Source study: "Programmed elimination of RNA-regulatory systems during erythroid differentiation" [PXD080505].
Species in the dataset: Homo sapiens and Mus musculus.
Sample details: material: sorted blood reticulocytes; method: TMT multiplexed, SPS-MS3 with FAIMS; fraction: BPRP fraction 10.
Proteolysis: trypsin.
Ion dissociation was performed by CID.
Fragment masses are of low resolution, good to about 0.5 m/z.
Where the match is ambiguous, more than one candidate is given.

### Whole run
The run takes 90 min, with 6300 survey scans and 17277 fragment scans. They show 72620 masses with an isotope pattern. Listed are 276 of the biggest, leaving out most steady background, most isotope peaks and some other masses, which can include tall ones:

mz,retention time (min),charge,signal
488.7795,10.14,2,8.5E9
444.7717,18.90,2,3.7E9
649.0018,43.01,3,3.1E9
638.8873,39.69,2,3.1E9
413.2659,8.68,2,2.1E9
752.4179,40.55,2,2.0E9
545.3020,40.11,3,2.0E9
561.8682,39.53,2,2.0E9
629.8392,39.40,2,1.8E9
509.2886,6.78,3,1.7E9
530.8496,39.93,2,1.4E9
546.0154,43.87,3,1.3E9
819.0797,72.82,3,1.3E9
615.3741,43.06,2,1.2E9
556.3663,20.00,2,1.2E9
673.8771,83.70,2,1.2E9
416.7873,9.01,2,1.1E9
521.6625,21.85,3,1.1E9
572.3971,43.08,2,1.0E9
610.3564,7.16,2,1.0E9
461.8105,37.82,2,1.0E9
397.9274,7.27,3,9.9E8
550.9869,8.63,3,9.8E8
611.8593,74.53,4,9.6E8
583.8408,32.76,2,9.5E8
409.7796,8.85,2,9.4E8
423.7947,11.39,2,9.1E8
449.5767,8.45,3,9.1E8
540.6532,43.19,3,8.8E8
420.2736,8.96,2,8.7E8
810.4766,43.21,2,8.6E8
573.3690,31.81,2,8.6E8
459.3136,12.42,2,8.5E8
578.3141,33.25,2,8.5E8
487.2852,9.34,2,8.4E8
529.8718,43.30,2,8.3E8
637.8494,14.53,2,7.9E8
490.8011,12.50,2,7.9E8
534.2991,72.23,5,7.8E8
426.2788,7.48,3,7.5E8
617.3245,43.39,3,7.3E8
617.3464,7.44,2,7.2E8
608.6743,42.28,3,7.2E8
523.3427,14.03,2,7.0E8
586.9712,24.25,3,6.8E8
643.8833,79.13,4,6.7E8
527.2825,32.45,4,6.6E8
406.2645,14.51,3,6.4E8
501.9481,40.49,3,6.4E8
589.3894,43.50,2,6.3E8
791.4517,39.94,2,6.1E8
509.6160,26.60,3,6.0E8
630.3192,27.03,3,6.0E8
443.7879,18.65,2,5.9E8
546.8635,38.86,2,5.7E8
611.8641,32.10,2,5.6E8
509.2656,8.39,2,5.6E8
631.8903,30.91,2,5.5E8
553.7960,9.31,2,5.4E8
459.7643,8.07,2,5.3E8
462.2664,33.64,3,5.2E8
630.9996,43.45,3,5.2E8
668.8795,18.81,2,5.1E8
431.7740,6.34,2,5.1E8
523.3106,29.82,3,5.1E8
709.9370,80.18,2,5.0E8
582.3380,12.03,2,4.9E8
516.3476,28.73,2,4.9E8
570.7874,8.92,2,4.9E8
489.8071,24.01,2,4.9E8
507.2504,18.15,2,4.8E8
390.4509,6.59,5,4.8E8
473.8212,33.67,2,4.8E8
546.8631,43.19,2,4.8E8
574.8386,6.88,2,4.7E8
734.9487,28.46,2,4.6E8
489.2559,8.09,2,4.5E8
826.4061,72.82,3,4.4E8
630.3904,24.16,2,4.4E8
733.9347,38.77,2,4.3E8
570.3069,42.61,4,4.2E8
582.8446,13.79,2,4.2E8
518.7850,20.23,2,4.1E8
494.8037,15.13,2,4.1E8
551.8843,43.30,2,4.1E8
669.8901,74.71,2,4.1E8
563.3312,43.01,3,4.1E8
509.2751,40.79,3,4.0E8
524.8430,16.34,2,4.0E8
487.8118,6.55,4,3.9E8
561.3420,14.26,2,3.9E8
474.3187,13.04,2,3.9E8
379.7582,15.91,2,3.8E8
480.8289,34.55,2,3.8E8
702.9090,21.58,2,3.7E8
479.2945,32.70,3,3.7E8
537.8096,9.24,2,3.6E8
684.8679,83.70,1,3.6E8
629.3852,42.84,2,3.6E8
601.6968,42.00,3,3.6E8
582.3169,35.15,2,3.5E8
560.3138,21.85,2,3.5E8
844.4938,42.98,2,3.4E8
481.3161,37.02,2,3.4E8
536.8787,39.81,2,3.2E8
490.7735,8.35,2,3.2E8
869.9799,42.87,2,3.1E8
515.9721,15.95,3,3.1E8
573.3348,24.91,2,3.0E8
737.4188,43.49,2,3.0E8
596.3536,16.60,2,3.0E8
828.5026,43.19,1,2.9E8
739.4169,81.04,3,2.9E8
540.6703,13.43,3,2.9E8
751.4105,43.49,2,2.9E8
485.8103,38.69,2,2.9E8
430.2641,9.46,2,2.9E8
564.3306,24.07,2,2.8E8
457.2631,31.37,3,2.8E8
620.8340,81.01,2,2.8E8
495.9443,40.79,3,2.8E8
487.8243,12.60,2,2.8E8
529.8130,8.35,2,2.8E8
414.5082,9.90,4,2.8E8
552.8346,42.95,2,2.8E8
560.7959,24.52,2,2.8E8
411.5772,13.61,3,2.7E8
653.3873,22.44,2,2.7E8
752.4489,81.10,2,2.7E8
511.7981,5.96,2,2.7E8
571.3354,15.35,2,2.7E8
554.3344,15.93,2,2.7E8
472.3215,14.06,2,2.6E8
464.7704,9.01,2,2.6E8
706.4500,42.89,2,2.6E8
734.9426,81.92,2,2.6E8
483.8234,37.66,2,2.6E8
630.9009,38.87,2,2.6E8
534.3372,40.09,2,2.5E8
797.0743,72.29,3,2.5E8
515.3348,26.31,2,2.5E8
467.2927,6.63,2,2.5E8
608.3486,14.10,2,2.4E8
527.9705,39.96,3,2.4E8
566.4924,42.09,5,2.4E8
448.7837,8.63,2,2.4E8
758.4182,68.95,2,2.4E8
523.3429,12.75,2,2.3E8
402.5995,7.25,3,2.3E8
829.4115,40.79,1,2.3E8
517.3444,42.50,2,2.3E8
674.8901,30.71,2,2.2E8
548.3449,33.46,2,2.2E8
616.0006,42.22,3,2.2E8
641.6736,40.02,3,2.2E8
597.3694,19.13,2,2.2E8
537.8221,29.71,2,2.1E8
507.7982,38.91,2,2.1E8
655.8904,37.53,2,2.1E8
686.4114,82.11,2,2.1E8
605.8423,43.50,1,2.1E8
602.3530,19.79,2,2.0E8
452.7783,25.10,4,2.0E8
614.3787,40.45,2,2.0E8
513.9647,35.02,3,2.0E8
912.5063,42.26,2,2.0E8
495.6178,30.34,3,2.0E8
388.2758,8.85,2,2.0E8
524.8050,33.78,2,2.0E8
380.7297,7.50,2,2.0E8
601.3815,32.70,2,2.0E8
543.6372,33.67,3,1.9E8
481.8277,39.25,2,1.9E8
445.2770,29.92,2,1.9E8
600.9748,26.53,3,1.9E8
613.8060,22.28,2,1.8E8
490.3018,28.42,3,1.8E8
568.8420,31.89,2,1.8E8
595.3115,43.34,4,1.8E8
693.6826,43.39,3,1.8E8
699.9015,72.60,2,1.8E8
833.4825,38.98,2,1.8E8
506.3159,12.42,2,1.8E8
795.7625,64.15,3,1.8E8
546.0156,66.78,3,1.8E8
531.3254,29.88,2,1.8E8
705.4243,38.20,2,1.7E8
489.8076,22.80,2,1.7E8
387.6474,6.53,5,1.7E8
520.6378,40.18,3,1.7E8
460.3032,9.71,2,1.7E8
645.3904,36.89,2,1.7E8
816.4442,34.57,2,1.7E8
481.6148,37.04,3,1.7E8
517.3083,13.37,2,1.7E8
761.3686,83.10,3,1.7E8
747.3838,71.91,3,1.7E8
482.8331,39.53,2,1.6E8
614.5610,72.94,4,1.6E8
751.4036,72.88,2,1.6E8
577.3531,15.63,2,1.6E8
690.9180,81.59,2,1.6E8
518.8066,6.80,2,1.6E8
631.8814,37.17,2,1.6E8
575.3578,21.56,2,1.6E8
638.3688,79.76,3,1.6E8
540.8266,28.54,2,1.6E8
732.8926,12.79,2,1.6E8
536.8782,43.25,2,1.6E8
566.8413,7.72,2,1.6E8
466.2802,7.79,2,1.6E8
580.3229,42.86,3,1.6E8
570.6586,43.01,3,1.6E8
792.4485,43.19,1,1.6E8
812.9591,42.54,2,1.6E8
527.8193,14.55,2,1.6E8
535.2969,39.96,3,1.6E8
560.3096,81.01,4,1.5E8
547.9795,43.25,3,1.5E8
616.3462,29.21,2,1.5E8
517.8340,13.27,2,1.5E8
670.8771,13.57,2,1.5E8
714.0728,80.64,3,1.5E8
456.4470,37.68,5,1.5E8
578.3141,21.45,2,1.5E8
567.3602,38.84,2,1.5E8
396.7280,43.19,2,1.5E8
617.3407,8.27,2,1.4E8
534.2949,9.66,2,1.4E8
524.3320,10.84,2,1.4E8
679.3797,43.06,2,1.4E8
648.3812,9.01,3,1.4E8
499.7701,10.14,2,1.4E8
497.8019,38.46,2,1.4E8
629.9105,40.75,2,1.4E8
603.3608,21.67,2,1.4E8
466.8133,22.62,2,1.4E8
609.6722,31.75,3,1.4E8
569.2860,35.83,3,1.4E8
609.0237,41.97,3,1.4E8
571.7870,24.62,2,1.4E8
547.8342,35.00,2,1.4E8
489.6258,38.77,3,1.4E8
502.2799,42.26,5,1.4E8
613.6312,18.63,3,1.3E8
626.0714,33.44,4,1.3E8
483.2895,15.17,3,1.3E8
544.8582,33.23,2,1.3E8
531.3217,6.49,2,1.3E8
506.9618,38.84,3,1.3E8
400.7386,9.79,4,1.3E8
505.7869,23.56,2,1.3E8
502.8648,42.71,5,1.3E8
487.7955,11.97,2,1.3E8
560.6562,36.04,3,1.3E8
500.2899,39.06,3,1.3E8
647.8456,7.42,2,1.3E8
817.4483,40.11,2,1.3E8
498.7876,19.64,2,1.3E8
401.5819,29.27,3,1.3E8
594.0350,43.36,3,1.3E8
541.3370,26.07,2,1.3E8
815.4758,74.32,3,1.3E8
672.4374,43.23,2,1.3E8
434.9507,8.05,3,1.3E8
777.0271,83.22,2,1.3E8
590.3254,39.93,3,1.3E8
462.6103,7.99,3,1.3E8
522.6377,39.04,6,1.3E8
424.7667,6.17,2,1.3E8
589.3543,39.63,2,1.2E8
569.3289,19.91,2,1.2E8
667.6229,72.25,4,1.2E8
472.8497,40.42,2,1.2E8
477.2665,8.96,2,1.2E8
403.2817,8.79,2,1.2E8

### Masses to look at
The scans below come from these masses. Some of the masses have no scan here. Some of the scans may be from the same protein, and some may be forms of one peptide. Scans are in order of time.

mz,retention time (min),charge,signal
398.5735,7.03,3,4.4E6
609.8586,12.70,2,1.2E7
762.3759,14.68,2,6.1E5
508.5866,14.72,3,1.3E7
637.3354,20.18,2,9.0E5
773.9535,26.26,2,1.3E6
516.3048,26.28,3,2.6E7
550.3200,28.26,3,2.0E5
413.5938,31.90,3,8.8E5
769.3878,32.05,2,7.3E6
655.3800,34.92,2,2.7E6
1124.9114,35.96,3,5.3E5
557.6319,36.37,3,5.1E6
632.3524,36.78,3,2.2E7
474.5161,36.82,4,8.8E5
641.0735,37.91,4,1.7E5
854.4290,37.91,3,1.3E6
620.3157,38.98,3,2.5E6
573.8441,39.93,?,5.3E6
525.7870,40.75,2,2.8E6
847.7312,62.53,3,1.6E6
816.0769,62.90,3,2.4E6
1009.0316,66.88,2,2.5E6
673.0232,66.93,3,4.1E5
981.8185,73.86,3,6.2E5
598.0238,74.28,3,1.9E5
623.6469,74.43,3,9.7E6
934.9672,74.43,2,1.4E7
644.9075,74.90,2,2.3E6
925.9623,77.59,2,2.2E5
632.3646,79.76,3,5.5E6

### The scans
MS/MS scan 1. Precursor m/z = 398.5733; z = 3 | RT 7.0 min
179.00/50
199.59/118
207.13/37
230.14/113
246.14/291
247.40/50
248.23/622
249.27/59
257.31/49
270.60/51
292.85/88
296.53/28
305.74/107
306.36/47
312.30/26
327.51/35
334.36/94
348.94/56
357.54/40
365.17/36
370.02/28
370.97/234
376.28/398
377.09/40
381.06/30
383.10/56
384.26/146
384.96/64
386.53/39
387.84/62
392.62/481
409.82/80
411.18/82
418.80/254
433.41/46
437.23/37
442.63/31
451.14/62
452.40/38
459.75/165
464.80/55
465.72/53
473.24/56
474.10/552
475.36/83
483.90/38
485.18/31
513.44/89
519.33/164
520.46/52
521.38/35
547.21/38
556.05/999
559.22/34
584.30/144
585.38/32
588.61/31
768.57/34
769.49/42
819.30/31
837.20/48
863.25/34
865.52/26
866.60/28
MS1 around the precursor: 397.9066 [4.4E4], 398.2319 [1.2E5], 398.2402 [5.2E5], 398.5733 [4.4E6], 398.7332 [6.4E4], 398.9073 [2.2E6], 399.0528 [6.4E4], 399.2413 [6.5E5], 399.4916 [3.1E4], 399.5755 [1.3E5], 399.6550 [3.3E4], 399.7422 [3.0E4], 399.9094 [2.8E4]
Fragment annotation: none made
What it could be: unidentified

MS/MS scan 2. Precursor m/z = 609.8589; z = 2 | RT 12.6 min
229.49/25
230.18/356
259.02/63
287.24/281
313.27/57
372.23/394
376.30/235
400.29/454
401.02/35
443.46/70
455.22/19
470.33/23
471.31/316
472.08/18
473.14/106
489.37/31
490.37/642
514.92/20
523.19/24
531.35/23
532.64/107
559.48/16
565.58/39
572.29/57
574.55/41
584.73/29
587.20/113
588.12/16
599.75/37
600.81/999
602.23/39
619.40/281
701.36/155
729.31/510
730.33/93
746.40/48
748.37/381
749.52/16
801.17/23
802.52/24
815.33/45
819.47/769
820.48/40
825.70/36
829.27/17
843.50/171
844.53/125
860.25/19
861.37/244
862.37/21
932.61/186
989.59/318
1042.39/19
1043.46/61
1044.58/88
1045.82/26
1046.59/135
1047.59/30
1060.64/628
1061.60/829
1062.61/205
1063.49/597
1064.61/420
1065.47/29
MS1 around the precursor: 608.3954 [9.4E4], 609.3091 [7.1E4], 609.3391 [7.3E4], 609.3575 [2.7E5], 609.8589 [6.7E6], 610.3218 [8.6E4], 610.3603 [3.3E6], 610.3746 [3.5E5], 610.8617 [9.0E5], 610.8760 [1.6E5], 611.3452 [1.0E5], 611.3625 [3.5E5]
Fragment annotation: 287.24 (b1+) | 372.23 (a2+) | 376.30 (y1+) | 400.29 (b2+) | 443.46 (a3+) | 471.31 (b3+) | 490.37 (y2+) | 572.29 (a4+) | 600.81 (parent-H2O++) | 619.40 (y3+) | 729.31 (b5+) | 730.33 (b5+ M+1) | 748.37 (y4+) | 749.52 (y4+ M+1) | 802.52 (y5-NH3+) | 819.47 (y5+) | 820.48 (y5+ M+1) | 843.50 (b6+) | 932.61 (y6+)
What it could be: {"(tmt)-GIAEENK(tmt)": "98%"}

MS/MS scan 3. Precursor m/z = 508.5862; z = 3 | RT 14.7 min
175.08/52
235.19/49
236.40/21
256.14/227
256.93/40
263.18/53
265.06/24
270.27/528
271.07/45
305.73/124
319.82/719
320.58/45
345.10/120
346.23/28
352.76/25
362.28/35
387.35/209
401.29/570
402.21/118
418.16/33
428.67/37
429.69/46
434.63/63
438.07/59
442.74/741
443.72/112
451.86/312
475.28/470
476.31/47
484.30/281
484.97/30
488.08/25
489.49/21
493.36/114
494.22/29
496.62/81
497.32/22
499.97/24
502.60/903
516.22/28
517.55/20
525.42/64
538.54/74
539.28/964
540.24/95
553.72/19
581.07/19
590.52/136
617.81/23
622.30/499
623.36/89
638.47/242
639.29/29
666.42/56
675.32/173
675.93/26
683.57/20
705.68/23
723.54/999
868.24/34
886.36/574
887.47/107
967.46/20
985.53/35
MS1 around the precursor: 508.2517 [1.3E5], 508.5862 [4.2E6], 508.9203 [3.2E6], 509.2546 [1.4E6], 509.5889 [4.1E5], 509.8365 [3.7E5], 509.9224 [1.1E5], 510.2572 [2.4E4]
Fragment annotation: 175.08 (y1+) | 270.27 (b3++) | 319.82 (b4++) | 345.10 (b1+) | 362.28 (y6++) | 401.29 (b5++) | 418.16 (y3+) | 442.74 (b6-H2O++) | 451.86 (b6++) | 475.28 (y4+) | 476.31 (y4+ M+1) | 484.30 (y8-H2O++) | 493.36 (y8++) | 502.60 (parent-H2O+++) | 525.42 (b7++) | 539.28 (b3+) | 540.24 (b3+ M+1) | 590.52 (y10++) | 617.81 (b9++) | 622.30 (y5+) | 623.36 (y5+ M+1) | 638.47 (b4+) | 639.29 (b4+ M+1) | 675.32 (b10++) | 723.54 (y6+) | 886.36 (y7+) | 887.47 (y7+ M+1) | 985.53 (y8+)
What it could be: {"(tmt)-DGHVYTFGQDR": "99%"}

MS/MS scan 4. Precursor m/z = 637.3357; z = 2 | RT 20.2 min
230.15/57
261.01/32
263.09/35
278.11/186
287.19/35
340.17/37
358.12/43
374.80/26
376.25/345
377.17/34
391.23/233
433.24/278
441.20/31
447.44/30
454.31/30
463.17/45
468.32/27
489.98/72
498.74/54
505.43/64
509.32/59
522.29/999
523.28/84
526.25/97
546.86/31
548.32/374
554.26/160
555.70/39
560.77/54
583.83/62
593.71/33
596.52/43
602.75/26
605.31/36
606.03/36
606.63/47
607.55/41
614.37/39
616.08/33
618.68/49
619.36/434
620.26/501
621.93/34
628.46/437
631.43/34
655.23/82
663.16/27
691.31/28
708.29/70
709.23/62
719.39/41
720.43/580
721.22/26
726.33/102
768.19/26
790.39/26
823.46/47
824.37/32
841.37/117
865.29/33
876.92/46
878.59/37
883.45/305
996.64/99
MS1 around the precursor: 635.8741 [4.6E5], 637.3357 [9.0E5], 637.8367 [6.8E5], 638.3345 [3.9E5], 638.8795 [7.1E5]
Fragment annotation: 261.01 (b2-NH3+) | 278.11 (b2+) | 376.25 (y1+) | 377.17 (y1+ M+1) | 391.23 (b3+) | 433.24 (y2+) | 498.74 (y7++) | 526.25 (a4+) | 548.32 (y3+) | 554.26 (b4+) | 619.36 (y4+) | 628.46 (parent-H2O++) | 655.23 (b5+) | 708.29 (b6-H2O+) | 720.43 (y5+) | 726.33 (b6+) | 841.37 (b7+) | 883.45 (y6+) | 996.64 (y7+)
What it could be: {"YNLYTADGK(tmt)": "99%"}

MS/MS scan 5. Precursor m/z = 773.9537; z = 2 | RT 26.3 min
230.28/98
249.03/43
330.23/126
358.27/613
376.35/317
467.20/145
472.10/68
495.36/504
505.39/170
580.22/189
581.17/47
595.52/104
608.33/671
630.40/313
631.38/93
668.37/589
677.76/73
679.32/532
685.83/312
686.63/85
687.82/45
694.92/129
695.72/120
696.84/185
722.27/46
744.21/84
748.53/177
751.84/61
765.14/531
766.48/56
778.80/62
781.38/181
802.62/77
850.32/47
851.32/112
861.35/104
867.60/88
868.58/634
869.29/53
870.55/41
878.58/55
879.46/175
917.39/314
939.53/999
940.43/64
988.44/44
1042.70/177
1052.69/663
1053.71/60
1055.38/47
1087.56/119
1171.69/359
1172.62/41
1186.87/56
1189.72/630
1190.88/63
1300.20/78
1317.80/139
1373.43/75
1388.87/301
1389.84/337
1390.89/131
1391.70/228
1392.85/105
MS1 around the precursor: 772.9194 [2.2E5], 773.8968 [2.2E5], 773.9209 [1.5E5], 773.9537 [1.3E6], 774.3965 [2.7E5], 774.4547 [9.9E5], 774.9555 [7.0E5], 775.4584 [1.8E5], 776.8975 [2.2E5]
Fragment annotation: 330.23 (a1+) | 358.27 (b1+) | 376.35 (y1+) | 467.20 (a2+) | 495.36 (b2+) | 505.39 (y2+) | 595.52 (y8++) | 608.33 (b3+) | 668.37 (y3+) | 679.32 (b4+) | 748.53 (b5-H2O+) | 765.14 (parent-H2O++) | 766.48 (b5+) | 781.38 (y4+) | 868.58 (y5+) | 879.46 (b6+) | 939.53 (y6+) | 940.43 (y6+ M+1) | 1042.70 (b7+) | 1052.69 (y7+) | 1053.71 (y7+ M+1) | 1171.69 (b8+) | 1189.72 (y8+) | 1190.88 (y8+ M+1)
What it could be: {"(tmt)-QHLASIYEK(tmt)": "99%"}

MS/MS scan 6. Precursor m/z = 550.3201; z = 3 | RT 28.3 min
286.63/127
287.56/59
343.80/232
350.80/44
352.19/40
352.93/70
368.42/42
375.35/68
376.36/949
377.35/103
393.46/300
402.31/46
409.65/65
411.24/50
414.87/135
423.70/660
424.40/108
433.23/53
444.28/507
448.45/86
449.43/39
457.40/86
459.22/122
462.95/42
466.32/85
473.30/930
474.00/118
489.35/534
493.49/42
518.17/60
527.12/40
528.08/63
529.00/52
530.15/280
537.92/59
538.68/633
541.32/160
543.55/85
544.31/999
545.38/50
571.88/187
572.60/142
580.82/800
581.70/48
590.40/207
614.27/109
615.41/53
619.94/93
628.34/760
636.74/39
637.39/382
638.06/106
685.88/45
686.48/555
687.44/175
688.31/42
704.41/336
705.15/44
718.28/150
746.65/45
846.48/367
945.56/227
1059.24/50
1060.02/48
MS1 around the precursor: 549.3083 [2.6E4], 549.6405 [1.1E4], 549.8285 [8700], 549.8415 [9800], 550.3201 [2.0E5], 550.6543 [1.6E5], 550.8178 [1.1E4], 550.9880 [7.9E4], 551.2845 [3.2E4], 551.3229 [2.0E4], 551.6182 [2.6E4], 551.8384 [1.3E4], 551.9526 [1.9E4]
Fragment annotation: 352.93 (y4++) | 376.36 (y1+) | 377.35 (y1+ M+1) | 402.31 (y5++) | 414.87 (b5-H2O++) | 423.70 (b5++) | 457.40 (y6-H2O++) | 466.32 (y6++) | 473.30 (b6++) | 489.35 (y2+ or b2+) | 530.15 (b7++ or y7++) | 544.31 (parent-H2O+++) | 571.88 (b8-H2O++ or y8-H2O++) | 580.82 (b8++ or y8++) | 590.40 (y3+ or b3+) | 628.34 (b9-H2O++) | 637.39 (b9++) | 686.48 (y4-H2O+) | 704.41 (y4+) | 718.28 (b4+) | 846.48 (b5+) | 945.56 (b6+)
What it could be: {"(tmt)-MQTQQVNTLK(tmt)": "99%"}

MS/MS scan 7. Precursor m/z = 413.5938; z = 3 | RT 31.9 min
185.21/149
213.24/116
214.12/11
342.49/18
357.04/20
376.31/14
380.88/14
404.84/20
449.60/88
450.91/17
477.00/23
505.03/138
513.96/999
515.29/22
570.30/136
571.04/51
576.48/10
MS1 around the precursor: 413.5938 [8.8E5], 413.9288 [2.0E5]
Fragment annotation: 185.21 (a2+) | 213.24 (b2+) | 449.60 (y6++) | 505.03 (y7-H2O++) | 513.96 (y7++) | 570.30 (y8++)
What it could be: {"VLEALHSIK(tmt)": "99%"}

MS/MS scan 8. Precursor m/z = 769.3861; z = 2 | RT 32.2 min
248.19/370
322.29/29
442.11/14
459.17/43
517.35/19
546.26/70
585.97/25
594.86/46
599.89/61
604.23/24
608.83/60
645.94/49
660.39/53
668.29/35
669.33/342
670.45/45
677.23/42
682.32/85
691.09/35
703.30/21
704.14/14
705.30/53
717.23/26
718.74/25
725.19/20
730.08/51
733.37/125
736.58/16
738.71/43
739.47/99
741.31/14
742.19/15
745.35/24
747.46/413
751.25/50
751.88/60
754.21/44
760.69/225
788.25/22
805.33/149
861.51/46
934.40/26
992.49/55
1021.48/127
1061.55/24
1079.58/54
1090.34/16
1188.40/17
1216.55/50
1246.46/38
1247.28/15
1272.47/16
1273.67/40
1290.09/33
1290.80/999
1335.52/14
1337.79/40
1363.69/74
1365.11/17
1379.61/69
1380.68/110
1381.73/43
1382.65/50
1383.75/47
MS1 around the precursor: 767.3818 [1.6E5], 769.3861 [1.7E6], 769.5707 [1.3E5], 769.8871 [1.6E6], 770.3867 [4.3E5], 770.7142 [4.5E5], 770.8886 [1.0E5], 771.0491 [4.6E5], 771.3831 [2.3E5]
Fragment annotation: 322.29 (y2+) | 459.17 (y3+) | 517.35 (b3+) | 546.26 (y4+) | 677.23 (y5+) | 682.32 (b10++) | 733.37 (b5+) | 760.69 (parent-H2O++) | 788.25 (y6-NH3+) | 805.33 (y6+) | 861.51 (b6+) | 934.40 (y7+) | 992.49 (b7+) | 1021.48 (y8+) | 1061.55 (b8-H2O+) | 1079.58 (b8+) | 1216.55 (b9+) | 1363.69 (b10+)
What it could be: {"(tmt)-TVSSEQMSHFR": "99%"}

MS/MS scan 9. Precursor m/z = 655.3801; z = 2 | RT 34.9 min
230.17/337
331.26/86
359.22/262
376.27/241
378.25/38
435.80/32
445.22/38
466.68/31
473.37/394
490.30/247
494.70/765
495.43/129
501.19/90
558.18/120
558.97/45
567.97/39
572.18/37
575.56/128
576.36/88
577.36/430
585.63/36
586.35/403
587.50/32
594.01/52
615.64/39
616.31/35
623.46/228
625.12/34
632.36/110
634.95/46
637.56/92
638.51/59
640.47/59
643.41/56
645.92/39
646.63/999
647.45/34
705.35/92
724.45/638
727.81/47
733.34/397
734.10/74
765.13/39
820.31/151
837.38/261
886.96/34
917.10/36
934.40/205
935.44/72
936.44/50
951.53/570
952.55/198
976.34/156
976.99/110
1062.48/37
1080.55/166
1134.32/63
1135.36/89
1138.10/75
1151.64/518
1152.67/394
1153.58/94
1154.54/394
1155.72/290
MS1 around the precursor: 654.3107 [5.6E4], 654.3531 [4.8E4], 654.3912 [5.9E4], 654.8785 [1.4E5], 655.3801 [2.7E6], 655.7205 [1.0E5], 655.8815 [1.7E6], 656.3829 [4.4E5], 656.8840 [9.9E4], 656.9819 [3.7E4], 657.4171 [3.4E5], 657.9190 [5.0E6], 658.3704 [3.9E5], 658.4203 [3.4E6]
Fragment annotation: 331.26 (a1+) | 359.22 (b1+) | 376.27 (y1+) | 445.22 (a2+) | 473.37 (b2+) | 490.30 (y2+) | 577.36 (y3+) | 586.35 (b3+) | 587.50 (b3+ M+1) | 646.63 (parent-H2O++) | 724.45 (y4+) | 733.34 (b4+) | 820.31 (b5+) | 837.38 (y5+) | 934.40 (b6+) | 935.44 (b6+ M+1) | 951.53 (y6+) | 952.55 (y6+ M+1)
What it could be: {"(tmt)-ENLFSNK(tmt)": "95%"}

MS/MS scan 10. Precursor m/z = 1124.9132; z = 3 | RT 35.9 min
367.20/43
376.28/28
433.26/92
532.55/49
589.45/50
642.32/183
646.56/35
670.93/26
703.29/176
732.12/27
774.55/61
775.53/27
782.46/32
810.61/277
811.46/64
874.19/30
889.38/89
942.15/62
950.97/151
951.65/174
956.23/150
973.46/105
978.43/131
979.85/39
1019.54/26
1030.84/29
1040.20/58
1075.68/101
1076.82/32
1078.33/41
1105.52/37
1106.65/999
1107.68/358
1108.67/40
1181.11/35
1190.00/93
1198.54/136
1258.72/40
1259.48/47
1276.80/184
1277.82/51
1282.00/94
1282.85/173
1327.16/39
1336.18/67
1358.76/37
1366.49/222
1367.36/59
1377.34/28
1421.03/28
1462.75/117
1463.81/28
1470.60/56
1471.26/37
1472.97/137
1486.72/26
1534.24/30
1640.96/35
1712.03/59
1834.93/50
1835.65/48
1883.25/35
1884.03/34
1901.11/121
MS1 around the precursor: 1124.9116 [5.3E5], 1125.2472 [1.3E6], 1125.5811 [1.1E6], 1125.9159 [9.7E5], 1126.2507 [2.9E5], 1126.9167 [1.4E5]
Fragment annotation: 376.28 (y1+) | 433.26 (y2+) | 532.55 (y3+) | 589.45 (y4+) | 642.32 (b4+) | 646.56 (y5+) | 703.29 (y6+) | 732.12 (y14++) | 774.55 (y7+) | 775.53 (y7+ M+1) | 782.46 (a6+) | 810.61 (b6+) | 811.46 (b6+ M+1) | 889.38 (y8+) | 942.15 (y19-H2O++) | 950.97 (y19++) | 956.23 (b18++) | 978.43 (b8+) | 1040.20 (b20-H2O++) | 1075.68 (y10+) | 1076.82 (y10+ M+1) | 1106.65 (b9+) | 1107.68 (b9+ M+1) | 1198.54 (y24++) | 1258.72 (y12-H2O+) | 1276.80 (y12+) | 1277.82 (y12+ M+1) | 1282.00 (y26++) | 1358.76 (y13-NH3+) | 1366.49 (y28++) | 1462.75 (y14+) | 1463.81 (y14+ M+1) | 1472.97 (b13+) | 1486.72 (y30++) | 1640.96 (b15+) | 1712.03 (b16+) | 1901.11 (y19+)
What it could be: {"(tmt)-GNLQPAPAQPPGDPAAQASVSNGEDAGGGVGK(tmt)": "99%"}

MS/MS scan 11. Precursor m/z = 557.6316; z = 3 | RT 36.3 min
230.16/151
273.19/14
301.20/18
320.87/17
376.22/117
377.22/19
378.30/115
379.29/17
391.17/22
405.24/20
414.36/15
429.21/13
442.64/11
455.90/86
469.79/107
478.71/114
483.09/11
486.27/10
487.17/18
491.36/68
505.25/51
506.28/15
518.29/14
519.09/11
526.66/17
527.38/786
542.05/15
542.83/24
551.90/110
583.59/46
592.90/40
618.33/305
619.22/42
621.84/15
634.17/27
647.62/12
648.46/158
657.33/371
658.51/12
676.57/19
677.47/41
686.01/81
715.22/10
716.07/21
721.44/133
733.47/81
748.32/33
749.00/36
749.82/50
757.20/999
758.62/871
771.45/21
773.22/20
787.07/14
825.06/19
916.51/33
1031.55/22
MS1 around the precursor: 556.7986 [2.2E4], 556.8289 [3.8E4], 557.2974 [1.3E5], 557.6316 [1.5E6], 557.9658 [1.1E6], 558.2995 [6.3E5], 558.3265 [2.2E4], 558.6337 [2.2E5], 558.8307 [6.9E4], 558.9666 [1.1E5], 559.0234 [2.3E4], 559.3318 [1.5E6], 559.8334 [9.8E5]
Fragment annotation: none made
What it could be: no peptide assigned

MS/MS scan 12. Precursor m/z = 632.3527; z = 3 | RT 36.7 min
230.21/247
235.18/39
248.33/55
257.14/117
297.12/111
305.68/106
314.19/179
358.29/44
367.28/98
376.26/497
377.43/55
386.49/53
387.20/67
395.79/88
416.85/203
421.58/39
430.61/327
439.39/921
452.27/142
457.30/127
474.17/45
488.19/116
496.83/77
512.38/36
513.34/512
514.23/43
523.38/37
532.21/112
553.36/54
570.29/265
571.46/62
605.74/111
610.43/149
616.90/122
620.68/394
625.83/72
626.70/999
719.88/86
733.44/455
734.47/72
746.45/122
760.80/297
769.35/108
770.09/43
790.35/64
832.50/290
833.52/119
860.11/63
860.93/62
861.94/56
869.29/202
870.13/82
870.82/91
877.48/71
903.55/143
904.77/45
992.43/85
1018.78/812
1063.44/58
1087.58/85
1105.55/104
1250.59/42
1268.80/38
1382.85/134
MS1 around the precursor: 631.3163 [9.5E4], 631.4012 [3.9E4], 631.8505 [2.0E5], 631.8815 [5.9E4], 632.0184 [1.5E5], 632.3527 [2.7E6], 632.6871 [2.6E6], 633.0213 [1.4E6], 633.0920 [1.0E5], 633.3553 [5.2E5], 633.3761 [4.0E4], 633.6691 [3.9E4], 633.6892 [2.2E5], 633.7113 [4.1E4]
Fragment annotation: 257.14 (y2++) | 314.19 (y3++) | 367.28 (b4++) | 376.26 (y1+) | 377.43 (y1+ M+1) | 395.79 (y4++) | 416.85 (b5++) | 439.39 (y5++) | 452.27 (b6++) | 457.30 (b2+) | 488.19 (y6-NH3++ or y6-H2O++) | 496.83 (y6++) | 513.34 (y2+) | 514.23 (y2+ M+1) | 523.38 (y7-H2O++) | 532.21 (y7++) | 570.29 (b3+) | 571.46 (b3+ M+1) | 610.43 (y3-NH3+) | 625.83 (b9-H2O++) | 626.70 (parent-H2O+++) | 719.88 (y10++) | 733.44 (b4+) | 734.47 (b4+ M+1) | 769.35 (y11++) | 790.35 (y4+) | 832.50 (b5+) | 833.52 (b5+ M+1) | 877.48 (y5+) | 903.55 (b6+) | 992.43 (y6+) | 1063.44 (y7+) | 1087.58 (b8-H2O+) | 1105.55 (b8+) | 1250.59 (b9-H2O+) | 1268.80 (b9+) | 1382.85 (b10+)
What it could be: {"(tmt)-QVLYVADSYNHK(tmt)": "98%"}

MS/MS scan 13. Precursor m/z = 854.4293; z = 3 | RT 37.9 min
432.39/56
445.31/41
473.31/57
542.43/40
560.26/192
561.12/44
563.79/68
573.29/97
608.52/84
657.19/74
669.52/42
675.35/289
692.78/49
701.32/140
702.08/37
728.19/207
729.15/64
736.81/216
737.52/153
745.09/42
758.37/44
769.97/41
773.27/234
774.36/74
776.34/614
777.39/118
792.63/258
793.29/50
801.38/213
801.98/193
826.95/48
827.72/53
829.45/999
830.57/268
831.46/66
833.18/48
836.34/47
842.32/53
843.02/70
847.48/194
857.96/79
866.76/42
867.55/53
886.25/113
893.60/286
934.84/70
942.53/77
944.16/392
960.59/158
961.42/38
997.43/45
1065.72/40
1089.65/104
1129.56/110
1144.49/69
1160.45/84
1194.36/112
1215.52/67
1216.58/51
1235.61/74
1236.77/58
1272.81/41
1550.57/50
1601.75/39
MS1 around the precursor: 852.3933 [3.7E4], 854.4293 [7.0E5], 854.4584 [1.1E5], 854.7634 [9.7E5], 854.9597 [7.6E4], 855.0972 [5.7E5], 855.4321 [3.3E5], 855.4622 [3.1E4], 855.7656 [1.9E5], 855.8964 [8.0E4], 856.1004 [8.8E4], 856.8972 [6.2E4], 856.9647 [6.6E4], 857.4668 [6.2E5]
Fragment annotation: 432.39 (y3+) | 560.26 (y4+) | 561.12 (y4+ M+1) | 608.52 (b10++) | 675.35 (y5+) | 701.32 (b12++) | 728.19 (b13-H2O++ or b5+) | 736.81 (b13++) | 758.37 (y6-H2O+) | 776.34 (y6+) | 777.39 (y6+ M+1) | 792.63 (b14-H2O++) | 801.38 (b14++) | 829.45 (b6+) | 830.57 (b6+ M+1) | 847.48 (y7+) | 893.60 (b16++) | 942.53 (y8-H2O+) | 944.16 (b17++) | 960.59 (y8+) | 961.42 (y8+ M+1) | 997.43 (b8+) | 1065.72 (b19++) | 1089.65 (y9+) | 1129.56 (b20++) | 1144.49 (b9+) | 1160.45 (y10+) | 1194.36 (b21++) | 1215.52 (b10+) | 1216.58 (b10+ M+1) | 1272.81 (b11+) | 1601.75 (b14+)
What it could be: {"(tmt)-VLSQATPAM(ox)AGEAELATDQQER": "99%"}

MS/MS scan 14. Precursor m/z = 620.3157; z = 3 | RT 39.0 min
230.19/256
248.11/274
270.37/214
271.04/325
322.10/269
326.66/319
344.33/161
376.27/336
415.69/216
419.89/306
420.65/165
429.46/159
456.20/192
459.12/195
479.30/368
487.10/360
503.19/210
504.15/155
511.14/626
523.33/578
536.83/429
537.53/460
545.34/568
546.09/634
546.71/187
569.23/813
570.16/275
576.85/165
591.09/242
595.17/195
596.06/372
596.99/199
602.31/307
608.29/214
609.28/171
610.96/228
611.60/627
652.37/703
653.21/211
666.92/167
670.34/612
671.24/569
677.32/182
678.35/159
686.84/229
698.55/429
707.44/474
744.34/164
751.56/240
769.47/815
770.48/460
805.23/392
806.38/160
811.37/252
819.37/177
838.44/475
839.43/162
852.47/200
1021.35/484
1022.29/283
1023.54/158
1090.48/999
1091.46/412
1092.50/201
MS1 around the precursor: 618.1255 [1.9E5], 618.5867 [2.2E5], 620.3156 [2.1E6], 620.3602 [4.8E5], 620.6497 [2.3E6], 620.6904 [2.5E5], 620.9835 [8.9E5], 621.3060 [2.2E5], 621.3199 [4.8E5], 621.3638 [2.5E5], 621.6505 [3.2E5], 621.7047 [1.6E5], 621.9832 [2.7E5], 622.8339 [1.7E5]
Against scan 8, this peptide measures about 321.17 Da heavier. Recurring here: that scan's y2+, y3+, y5+, y6+ and y8+. Shifted by that mass: scan 8's b3+ to 838.44 (b6+ here).
Fragment annotation: 230.19 (y3++) | 322.10 (y2+) | 456.20 (b2+) | 459.12 (y3+) | 511.14 (y8++) | 546.09 (y4+ or y9++) | 569.23 (b3+) | 570.16 (b3+ M+1) | 595.17 (y10++) | 670.34 (b4+) | 677.32 (y5+) | 769.47 (b5+ or b12++) | 805.23 (y6+) | 806.38 (y6+ M+1) | 838.44 (b6+) | 839.43 (b6+ M+1) | 1021.35 (y8+) | 1022.29 (y8+ M+1) | 1090.48 (y9+) | 1091.46 (y9+ M+1)
What it could be: {"(tmt)-EPITVS(-h2o)SEQMSHFR": "70%", "(tmt)-EPIT(-h2o)VSSEQMSHFR": "15%"}

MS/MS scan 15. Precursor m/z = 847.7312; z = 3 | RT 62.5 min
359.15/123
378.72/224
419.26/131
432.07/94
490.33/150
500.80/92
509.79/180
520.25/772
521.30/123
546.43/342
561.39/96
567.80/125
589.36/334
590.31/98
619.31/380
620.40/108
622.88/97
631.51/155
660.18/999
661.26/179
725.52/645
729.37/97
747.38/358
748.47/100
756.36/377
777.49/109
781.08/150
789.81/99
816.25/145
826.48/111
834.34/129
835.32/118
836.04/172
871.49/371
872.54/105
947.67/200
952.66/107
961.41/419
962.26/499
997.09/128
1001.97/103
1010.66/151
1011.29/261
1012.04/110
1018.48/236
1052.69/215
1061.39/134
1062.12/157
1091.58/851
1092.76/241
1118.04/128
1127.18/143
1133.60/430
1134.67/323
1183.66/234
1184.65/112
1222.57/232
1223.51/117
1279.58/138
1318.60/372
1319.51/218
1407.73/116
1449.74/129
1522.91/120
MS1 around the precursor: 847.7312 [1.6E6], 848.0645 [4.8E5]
Fragment annotation: none made
What it could be: unassigned

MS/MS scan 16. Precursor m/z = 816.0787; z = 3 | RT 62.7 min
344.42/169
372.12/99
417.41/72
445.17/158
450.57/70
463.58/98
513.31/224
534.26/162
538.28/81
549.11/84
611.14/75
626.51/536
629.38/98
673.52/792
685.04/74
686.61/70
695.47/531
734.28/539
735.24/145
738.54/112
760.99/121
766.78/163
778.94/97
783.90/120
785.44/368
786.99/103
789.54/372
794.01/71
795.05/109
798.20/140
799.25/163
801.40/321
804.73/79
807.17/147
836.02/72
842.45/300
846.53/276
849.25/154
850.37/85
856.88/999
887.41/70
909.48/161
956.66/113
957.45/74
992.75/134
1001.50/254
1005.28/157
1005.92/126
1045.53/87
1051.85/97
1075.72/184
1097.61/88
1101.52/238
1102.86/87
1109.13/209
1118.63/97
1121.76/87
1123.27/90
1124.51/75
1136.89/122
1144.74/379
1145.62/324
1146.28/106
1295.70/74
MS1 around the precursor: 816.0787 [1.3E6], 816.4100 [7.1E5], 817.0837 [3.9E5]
Fragment annotation: 445.17 (b2+) | 534.26 (y3+) | 538.28 (y8++) | 611.14 (b4-H2O+) | 629.38 (b4+) | 686.61 (b10++) | 734.28 (y5+) | 735.24 (y5+ M+1) | 799.25 (b12++) | 849.25 (y6+) | 850.37 (y6+ M+1) | 856.88 (b13++) | 909.48 (y14++) | 1001.50 (y16++) | 1051.85 (y17++) | 1075.72 (y8+)
What it could be: {"(tmt)-NTPSPFVETFPEDAEASK(tmt), carrying a sodium ion in place of a proton (+21.982 Da) at an undetermined site": "90%"}

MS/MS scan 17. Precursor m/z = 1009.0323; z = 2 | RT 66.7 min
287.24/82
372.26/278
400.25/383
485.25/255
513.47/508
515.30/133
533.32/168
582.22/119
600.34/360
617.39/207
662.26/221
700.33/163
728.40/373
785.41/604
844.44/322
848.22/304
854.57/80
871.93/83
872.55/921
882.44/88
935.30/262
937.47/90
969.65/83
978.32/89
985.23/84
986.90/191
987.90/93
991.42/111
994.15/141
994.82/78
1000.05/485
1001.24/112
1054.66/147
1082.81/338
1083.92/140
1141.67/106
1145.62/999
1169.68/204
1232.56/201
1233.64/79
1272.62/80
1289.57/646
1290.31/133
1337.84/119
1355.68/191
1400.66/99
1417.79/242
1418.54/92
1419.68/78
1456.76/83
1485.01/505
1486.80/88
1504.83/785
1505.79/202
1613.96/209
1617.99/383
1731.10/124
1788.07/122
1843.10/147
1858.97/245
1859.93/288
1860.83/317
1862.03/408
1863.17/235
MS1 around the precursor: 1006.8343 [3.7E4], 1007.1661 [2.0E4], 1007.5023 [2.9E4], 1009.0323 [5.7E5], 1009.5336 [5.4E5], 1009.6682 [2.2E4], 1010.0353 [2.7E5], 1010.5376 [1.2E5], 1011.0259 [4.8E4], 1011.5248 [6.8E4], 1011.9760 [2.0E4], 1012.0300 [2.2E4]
Fragment annotation: 287.24 (b1+) | 372.26 (a2+) | 400.25 (b2+) | 485.25 (a3+) | 513.47 (b3+) | 515.30 (y4-H2O+) | 533.32 (y4+) | 582.22 (b4-H2O+) | 600.34 (b4+) | 662.26 (y5+) | 700.33 (a5+ or y12-H2O++) | 728.40 (b5+) | 785.41 (b6+) | 844.44 (a7+) | 848.22 (y6+) | 854.57 (b7-H2O+) | 872.55 (b7+) | 935.30 (y7+) | 969.65 (b8+) | 1000.05 (parent-H2O++) | 1054.66 (a9+) | 1082.81 (b9+) | 1083.92 (b9+ M+1) | 1141.67 (a10+) | 1145.62 (y9+) | 1169.68 (b10+) | 1232.56 (y10+) | 1233.64 (y10+ M+1) | 1272.62 (y11-NH3+) | 1289.57 (y11+) | 1337.84 (b11-H2O+) | 1355.68 (b11+) | 1400.66 (y12-NH3+) | 1417.79 (y12+) | 1485.01 (b12+) | 1486.80 (y13-H2O+) | 1504.83 (y13+) | 1505.79 (y13+ M+1) | 1613.96 (b13+) | 1617.99 (y14+) | 1731.10 (y15+) | 1843.10 (b15+)
What it could be: {"(tmt)-GLLSQGSPLSWEETQR": "99%"}

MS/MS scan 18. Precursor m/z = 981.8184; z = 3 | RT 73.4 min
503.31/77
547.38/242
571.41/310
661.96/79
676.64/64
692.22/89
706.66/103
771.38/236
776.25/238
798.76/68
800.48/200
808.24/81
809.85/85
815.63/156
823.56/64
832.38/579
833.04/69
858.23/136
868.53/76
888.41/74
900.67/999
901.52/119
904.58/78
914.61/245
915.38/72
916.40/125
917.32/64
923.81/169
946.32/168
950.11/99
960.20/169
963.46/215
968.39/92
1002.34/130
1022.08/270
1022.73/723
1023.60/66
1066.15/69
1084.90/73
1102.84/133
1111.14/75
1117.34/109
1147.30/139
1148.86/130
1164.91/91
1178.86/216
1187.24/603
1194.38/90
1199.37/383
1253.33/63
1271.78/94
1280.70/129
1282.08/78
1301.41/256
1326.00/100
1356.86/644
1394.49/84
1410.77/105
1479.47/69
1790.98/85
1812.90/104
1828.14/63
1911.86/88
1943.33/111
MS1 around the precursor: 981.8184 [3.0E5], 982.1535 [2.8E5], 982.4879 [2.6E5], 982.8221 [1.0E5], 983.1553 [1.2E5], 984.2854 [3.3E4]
Fragment annotation: none made
What it could be: unassigned

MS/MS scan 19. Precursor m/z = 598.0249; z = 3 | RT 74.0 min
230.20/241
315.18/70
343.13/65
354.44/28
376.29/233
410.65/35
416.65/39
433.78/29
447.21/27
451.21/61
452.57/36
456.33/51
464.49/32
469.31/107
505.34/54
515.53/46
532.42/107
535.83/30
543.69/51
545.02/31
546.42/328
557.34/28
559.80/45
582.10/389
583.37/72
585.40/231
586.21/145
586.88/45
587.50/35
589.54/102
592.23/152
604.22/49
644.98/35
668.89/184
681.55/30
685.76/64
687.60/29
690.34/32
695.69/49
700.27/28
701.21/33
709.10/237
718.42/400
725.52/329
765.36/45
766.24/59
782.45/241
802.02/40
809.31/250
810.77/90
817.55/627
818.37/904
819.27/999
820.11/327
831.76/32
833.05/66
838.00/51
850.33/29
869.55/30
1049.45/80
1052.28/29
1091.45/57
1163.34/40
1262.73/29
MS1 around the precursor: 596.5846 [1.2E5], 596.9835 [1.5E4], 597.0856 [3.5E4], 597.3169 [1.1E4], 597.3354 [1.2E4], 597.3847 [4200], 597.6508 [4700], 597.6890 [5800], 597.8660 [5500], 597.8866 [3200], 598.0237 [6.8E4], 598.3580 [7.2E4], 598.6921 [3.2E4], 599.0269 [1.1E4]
Fragment annotation: none made
What it could be: unassigned

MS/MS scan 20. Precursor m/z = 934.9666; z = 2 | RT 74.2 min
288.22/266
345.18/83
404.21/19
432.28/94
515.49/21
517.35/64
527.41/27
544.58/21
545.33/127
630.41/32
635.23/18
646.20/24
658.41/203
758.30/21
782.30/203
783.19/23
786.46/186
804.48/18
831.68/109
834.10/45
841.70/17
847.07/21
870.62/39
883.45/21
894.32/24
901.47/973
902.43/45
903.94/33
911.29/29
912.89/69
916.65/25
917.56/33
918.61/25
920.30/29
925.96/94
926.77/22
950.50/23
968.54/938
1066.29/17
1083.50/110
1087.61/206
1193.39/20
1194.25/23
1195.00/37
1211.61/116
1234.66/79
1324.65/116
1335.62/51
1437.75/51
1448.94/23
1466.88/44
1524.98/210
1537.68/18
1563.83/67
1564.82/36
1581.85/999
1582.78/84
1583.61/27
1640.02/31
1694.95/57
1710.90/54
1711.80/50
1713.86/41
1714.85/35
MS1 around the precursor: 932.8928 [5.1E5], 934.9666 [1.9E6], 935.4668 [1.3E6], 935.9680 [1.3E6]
Fragment annotation: 288.22 (y2+) | 345.18 (b1+) | 404.21 (a2+) | 432.28 (b2+) | 527.41 (b3-H2O+) | 545.33 (b3+) | 630.41 (a4+) | 658.41 (b4+) | 782.30 (y6+) | 783.19 (y6+ M+1) | 786.46 (b5+) | 883.45 (b6-H2O+) | 901.47 (b6+) | 902.43 (b6+ M+1) | 925.96 (parent-H2O++) | 950.50 (y8-H2O+) | 968.54 (y8+) | 1083.50 (y9+) | 1087.61 (b8+) | 1211.61 (y10+) | 1234.66 (b9+) | 1324.65 (y11+) | 1335.62 (b10+) | 1437.75 (y12+) | 1563.83 (b12-H2O+) | 1581.85 (b12+) | 1582.78 (b12+ M+1) | 1694.95 (b13+)
What it could be: {"(tmt)-DSLLQDGEFTMDLR": "99%"}

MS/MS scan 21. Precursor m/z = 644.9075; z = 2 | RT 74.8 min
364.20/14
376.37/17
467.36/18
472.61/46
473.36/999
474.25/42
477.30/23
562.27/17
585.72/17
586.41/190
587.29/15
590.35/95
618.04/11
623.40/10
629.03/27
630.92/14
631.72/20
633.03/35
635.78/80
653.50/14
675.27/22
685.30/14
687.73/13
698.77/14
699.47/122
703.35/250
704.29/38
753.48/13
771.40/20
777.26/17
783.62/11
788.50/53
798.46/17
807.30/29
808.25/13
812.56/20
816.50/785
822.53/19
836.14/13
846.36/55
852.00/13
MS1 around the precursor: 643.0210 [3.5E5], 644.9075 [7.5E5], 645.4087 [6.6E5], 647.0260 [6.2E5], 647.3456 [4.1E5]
Fragment annotation: 473.36 (y2+) | 474.25 (y2+ M+1) | 477.30 (b4+) | 586.41 (y3+) | 587.29 (y3+ M+1) | 590.35 (b5+) | 699.47 (y4+) | 703.35 (b6+) | 704.29 (b6+ M+1) | 788.50 (a7+) | 812.56 (y5+) | 816.50 (b7+)
What it could be: {"YAELLLIPK(tmt)": "98%"}

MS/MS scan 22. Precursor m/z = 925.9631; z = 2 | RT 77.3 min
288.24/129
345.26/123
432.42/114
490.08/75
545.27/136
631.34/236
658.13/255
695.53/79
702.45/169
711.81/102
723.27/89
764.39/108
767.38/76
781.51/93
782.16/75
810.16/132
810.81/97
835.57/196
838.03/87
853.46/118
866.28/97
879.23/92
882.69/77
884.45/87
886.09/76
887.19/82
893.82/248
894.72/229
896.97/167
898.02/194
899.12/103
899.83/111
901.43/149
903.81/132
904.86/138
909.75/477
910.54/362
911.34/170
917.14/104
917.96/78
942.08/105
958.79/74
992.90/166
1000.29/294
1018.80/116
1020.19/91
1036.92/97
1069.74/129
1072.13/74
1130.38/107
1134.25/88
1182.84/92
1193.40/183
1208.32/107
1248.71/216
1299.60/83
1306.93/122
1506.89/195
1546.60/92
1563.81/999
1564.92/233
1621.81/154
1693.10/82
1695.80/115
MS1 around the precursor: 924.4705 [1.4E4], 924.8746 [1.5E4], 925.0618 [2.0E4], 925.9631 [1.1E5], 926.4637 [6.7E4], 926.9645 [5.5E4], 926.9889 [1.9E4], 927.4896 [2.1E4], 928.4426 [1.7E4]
Relative to scan 20, the neutral mass is about 18.01 Da lighter. Recurring here: scan 20's b1+, b2+, b3+, b6+, y2+ and y6+. Moved by the same mass: that scan's b8+ to 1069.74, b12+ to 1563.81, y10+ to 1193.40.
Fragment annotation: 288.24 (y2+) | 345.26 (b1+) | 432.42 (b2+) | 545.27 (b3+) | 764.39 (y6-H2O+) | 782.16 (y6+) | 884.45 (b6-NH3+) | 901.43 (b6+) | 917.14 (parent-H2O++) | 958.79 (b7+) | 1069.74 (b8+) | 1193.40 (y10+) | 1299.60 (b10-H2O+) | 1506.89 (y13+) | 1546.60 (b12-NH3+) | 1563.81 (b12+) | 1564.92 (b12+ M+1)
What it could be: {"(tmt)-DSLLQDGE(-h2o)FTMDLR": "50%", "(tmt)-DSLLQDGEFT(-h2o)MDLR": "30%"}

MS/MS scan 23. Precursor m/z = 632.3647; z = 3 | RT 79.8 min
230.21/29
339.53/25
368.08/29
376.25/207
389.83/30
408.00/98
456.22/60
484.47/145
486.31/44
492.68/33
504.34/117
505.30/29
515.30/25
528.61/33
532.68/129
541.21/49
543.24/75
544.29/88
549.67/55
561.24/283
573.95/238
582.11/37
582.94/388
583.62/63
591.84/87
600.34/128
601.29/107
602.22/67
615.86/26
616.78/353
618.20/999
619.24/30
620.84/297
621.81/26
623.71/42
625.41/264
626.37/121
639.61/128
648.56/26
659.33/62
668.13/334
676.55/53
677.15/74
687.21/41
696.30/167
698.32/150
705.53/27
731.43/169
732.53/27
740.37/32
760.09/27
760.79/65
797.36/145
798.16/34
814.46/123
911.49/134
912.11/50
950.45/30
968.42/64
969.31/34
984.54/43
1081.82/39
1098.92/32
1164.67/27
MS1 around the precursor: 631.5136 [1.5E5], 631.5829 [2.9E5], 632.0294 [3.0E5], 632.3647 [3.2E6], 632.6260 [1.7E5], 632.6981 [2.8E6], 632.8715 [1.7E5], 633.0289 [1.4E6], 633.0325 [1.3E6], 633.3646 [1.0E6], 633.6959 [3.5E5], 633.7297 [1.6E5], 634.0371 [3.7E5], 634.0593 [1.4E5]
Fragment annotation: 376.25 (y1+) | 408.00 (y6++) | 486.31 (y2-H2O+) | 492.68 (y8++) | 504.34 (y2+) | 505.30 (y2+ M+1) | 544.29 (y3-NH3+) | 561.24 (y3+) | 573.95 (b9-H2O++) | 582.94 (b9++) | 600.34 (y4-H2O+) | 618.20 (y4+) | 619.24 (y4+ M+1) | 639.61 (b10++) | 668.13 (b11++) | 696.30 (b12++) | 698.32 (b4+) | 731.43 (y5+) | 732.53 (y5+ M+1) | 797.36 (b5+) | 814.46 (y6+) | 911.49 (b6+) | 950.45 (b7-H2O+) | 968.42 (b7+) | 969.31 (b7+ M+1) | 984.54 (y8+) | 1164.67 (b9+)
What it could be: {"(tmt)-SSFFVNGLT(-h2o)LGGQK(tmt)": "90%"}

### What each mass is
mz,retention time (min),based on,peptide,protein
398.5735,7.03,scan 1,not assigned,-
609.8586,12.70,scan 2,(tmt)-GIAEENK(tmt),Herc1 (or a close relative)
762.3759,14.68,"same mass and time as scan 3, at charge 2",(tmt)-DGHVYTFGQDR,Herc1
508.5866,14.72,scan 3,(tmt)-DGHVYTFGQDR,Herc1
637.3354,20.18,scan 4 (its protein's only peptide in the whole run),YNLYTADGK(tmt),Ascc1 (rests on one peptide)
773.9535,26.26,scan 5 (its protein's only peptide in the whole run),(tmt)-QHLASIYEK(tmt),Cops4 (rests on one peptide)
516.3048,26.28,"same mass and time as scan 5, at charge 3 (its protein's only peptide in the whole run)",(tmt)-QHLASIYEK(tmt),Cops4 (rests on one peptide)
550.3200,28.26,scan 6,(tmt)-MQTQQVNTLK(tmt),Rock2
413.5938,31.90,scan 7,VLEALHSIK(tmt),Ca2
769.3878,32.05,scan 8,(tmt)-TVSSEQMSHFR,Ca2
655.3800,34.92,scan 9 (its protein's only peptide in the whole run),(tmt)-ENLFSNK(tmt),MTHFD1L (or a close relative) (rests on one peptide)
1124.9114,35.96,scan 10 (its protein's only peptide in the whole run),(tmt)-GNLQPAPAQPPGDPAAQASVSNGEDAGGGVGK(tmt),Ubfd1 (rests on one peptide)
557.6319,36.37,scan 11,not assigned,-
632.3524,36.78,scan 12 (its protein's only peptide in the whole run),(tmt)-QVLYVADSYNHK(tmt),Nhlrc2 (rests on one peptide)
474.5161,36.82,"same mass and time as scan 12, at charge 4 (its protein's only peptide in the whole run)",(tmt)-QVLYVADSYNHK(tmt),Nhlrc2 (rests on one peptide)
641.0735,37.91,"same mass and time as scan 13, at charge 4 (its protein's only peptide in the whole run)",(tmt)-VLSQATPAM(ox)AGEAELATDQQER,Hspbp1 (rests on one peptide)
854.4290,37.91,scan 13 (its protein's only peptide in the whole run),(tmt)-VLSQATPAM(ox)AGEAELATDQQER,Hspbp1 (rests on one peptide)
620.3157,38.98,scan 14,(tmt)-EPITVS(-h2o)SEQMSHFR (site uncertain),Ca2
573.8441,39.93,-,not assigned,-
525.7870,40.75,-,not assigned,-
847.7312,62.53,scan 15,not assigned,-
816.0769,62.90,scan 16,"(tmt)-NTPSPFVETFPEDAEASK(tmt), carrying a sodium ion in place of a proton (+21.982 Da) at an undetermined site",Gclc
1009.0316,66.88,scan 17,(tmt)-GLLSQGSPLSWEETQR,Gclc
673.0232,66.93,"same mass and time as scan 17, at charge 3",(tmt)-GLLSQGSPLSWEETQR,Gclc
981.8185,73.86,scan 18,not assigned,-
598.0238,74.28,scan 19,not assigned,-
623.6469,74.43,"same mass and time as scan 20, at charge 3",(tmt)-DSLLQDGEFTMDLR,Pfn1
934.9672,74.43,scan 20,(tmt)-DSLLQDGEFTMDLR,Pfn1
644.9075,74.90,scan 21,YAELLLIPK(tmt),Herc1
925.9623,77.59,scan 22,(tmt)-DSLLQDGE(-h2o)FTMDLR (uncertain),"Pfn1, if the peptide is right"
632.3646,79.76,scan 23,(tmt)-SSFFVNGLT(-h2o)LGGQK(tmt),Pfn1

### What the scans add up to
- Scans 2, 3 and 21: 3 peptides of HECT-type E3 ubiquitin transferase (Herc1, E9PZP8). These scans cover residues 2526-2534, 3317-3323 and 4255-4265 of its 4859 residues. 1 of the peptides could also come from a close relative.
- Scans 7, 8 and 14: 3 peptides of Carbonic anhydrase 2 (Ca2, P00920). These scans cover residues 159-167 and 213-226 of its 260 residues.
- Scans 16 and 17: 2 peptides of Glutamate--cysteine ligase catalytic subunit (Gclc, P97494). These scans cover residues 2-17 and 212-229 of its 637 residues.
- Scans 20 and 23: 2 peptides of Profilin-1 (Pfn1, P62962). These scans cover residues 57-70 and 76-89 of its 140 residues. Scan 22 may belong here too.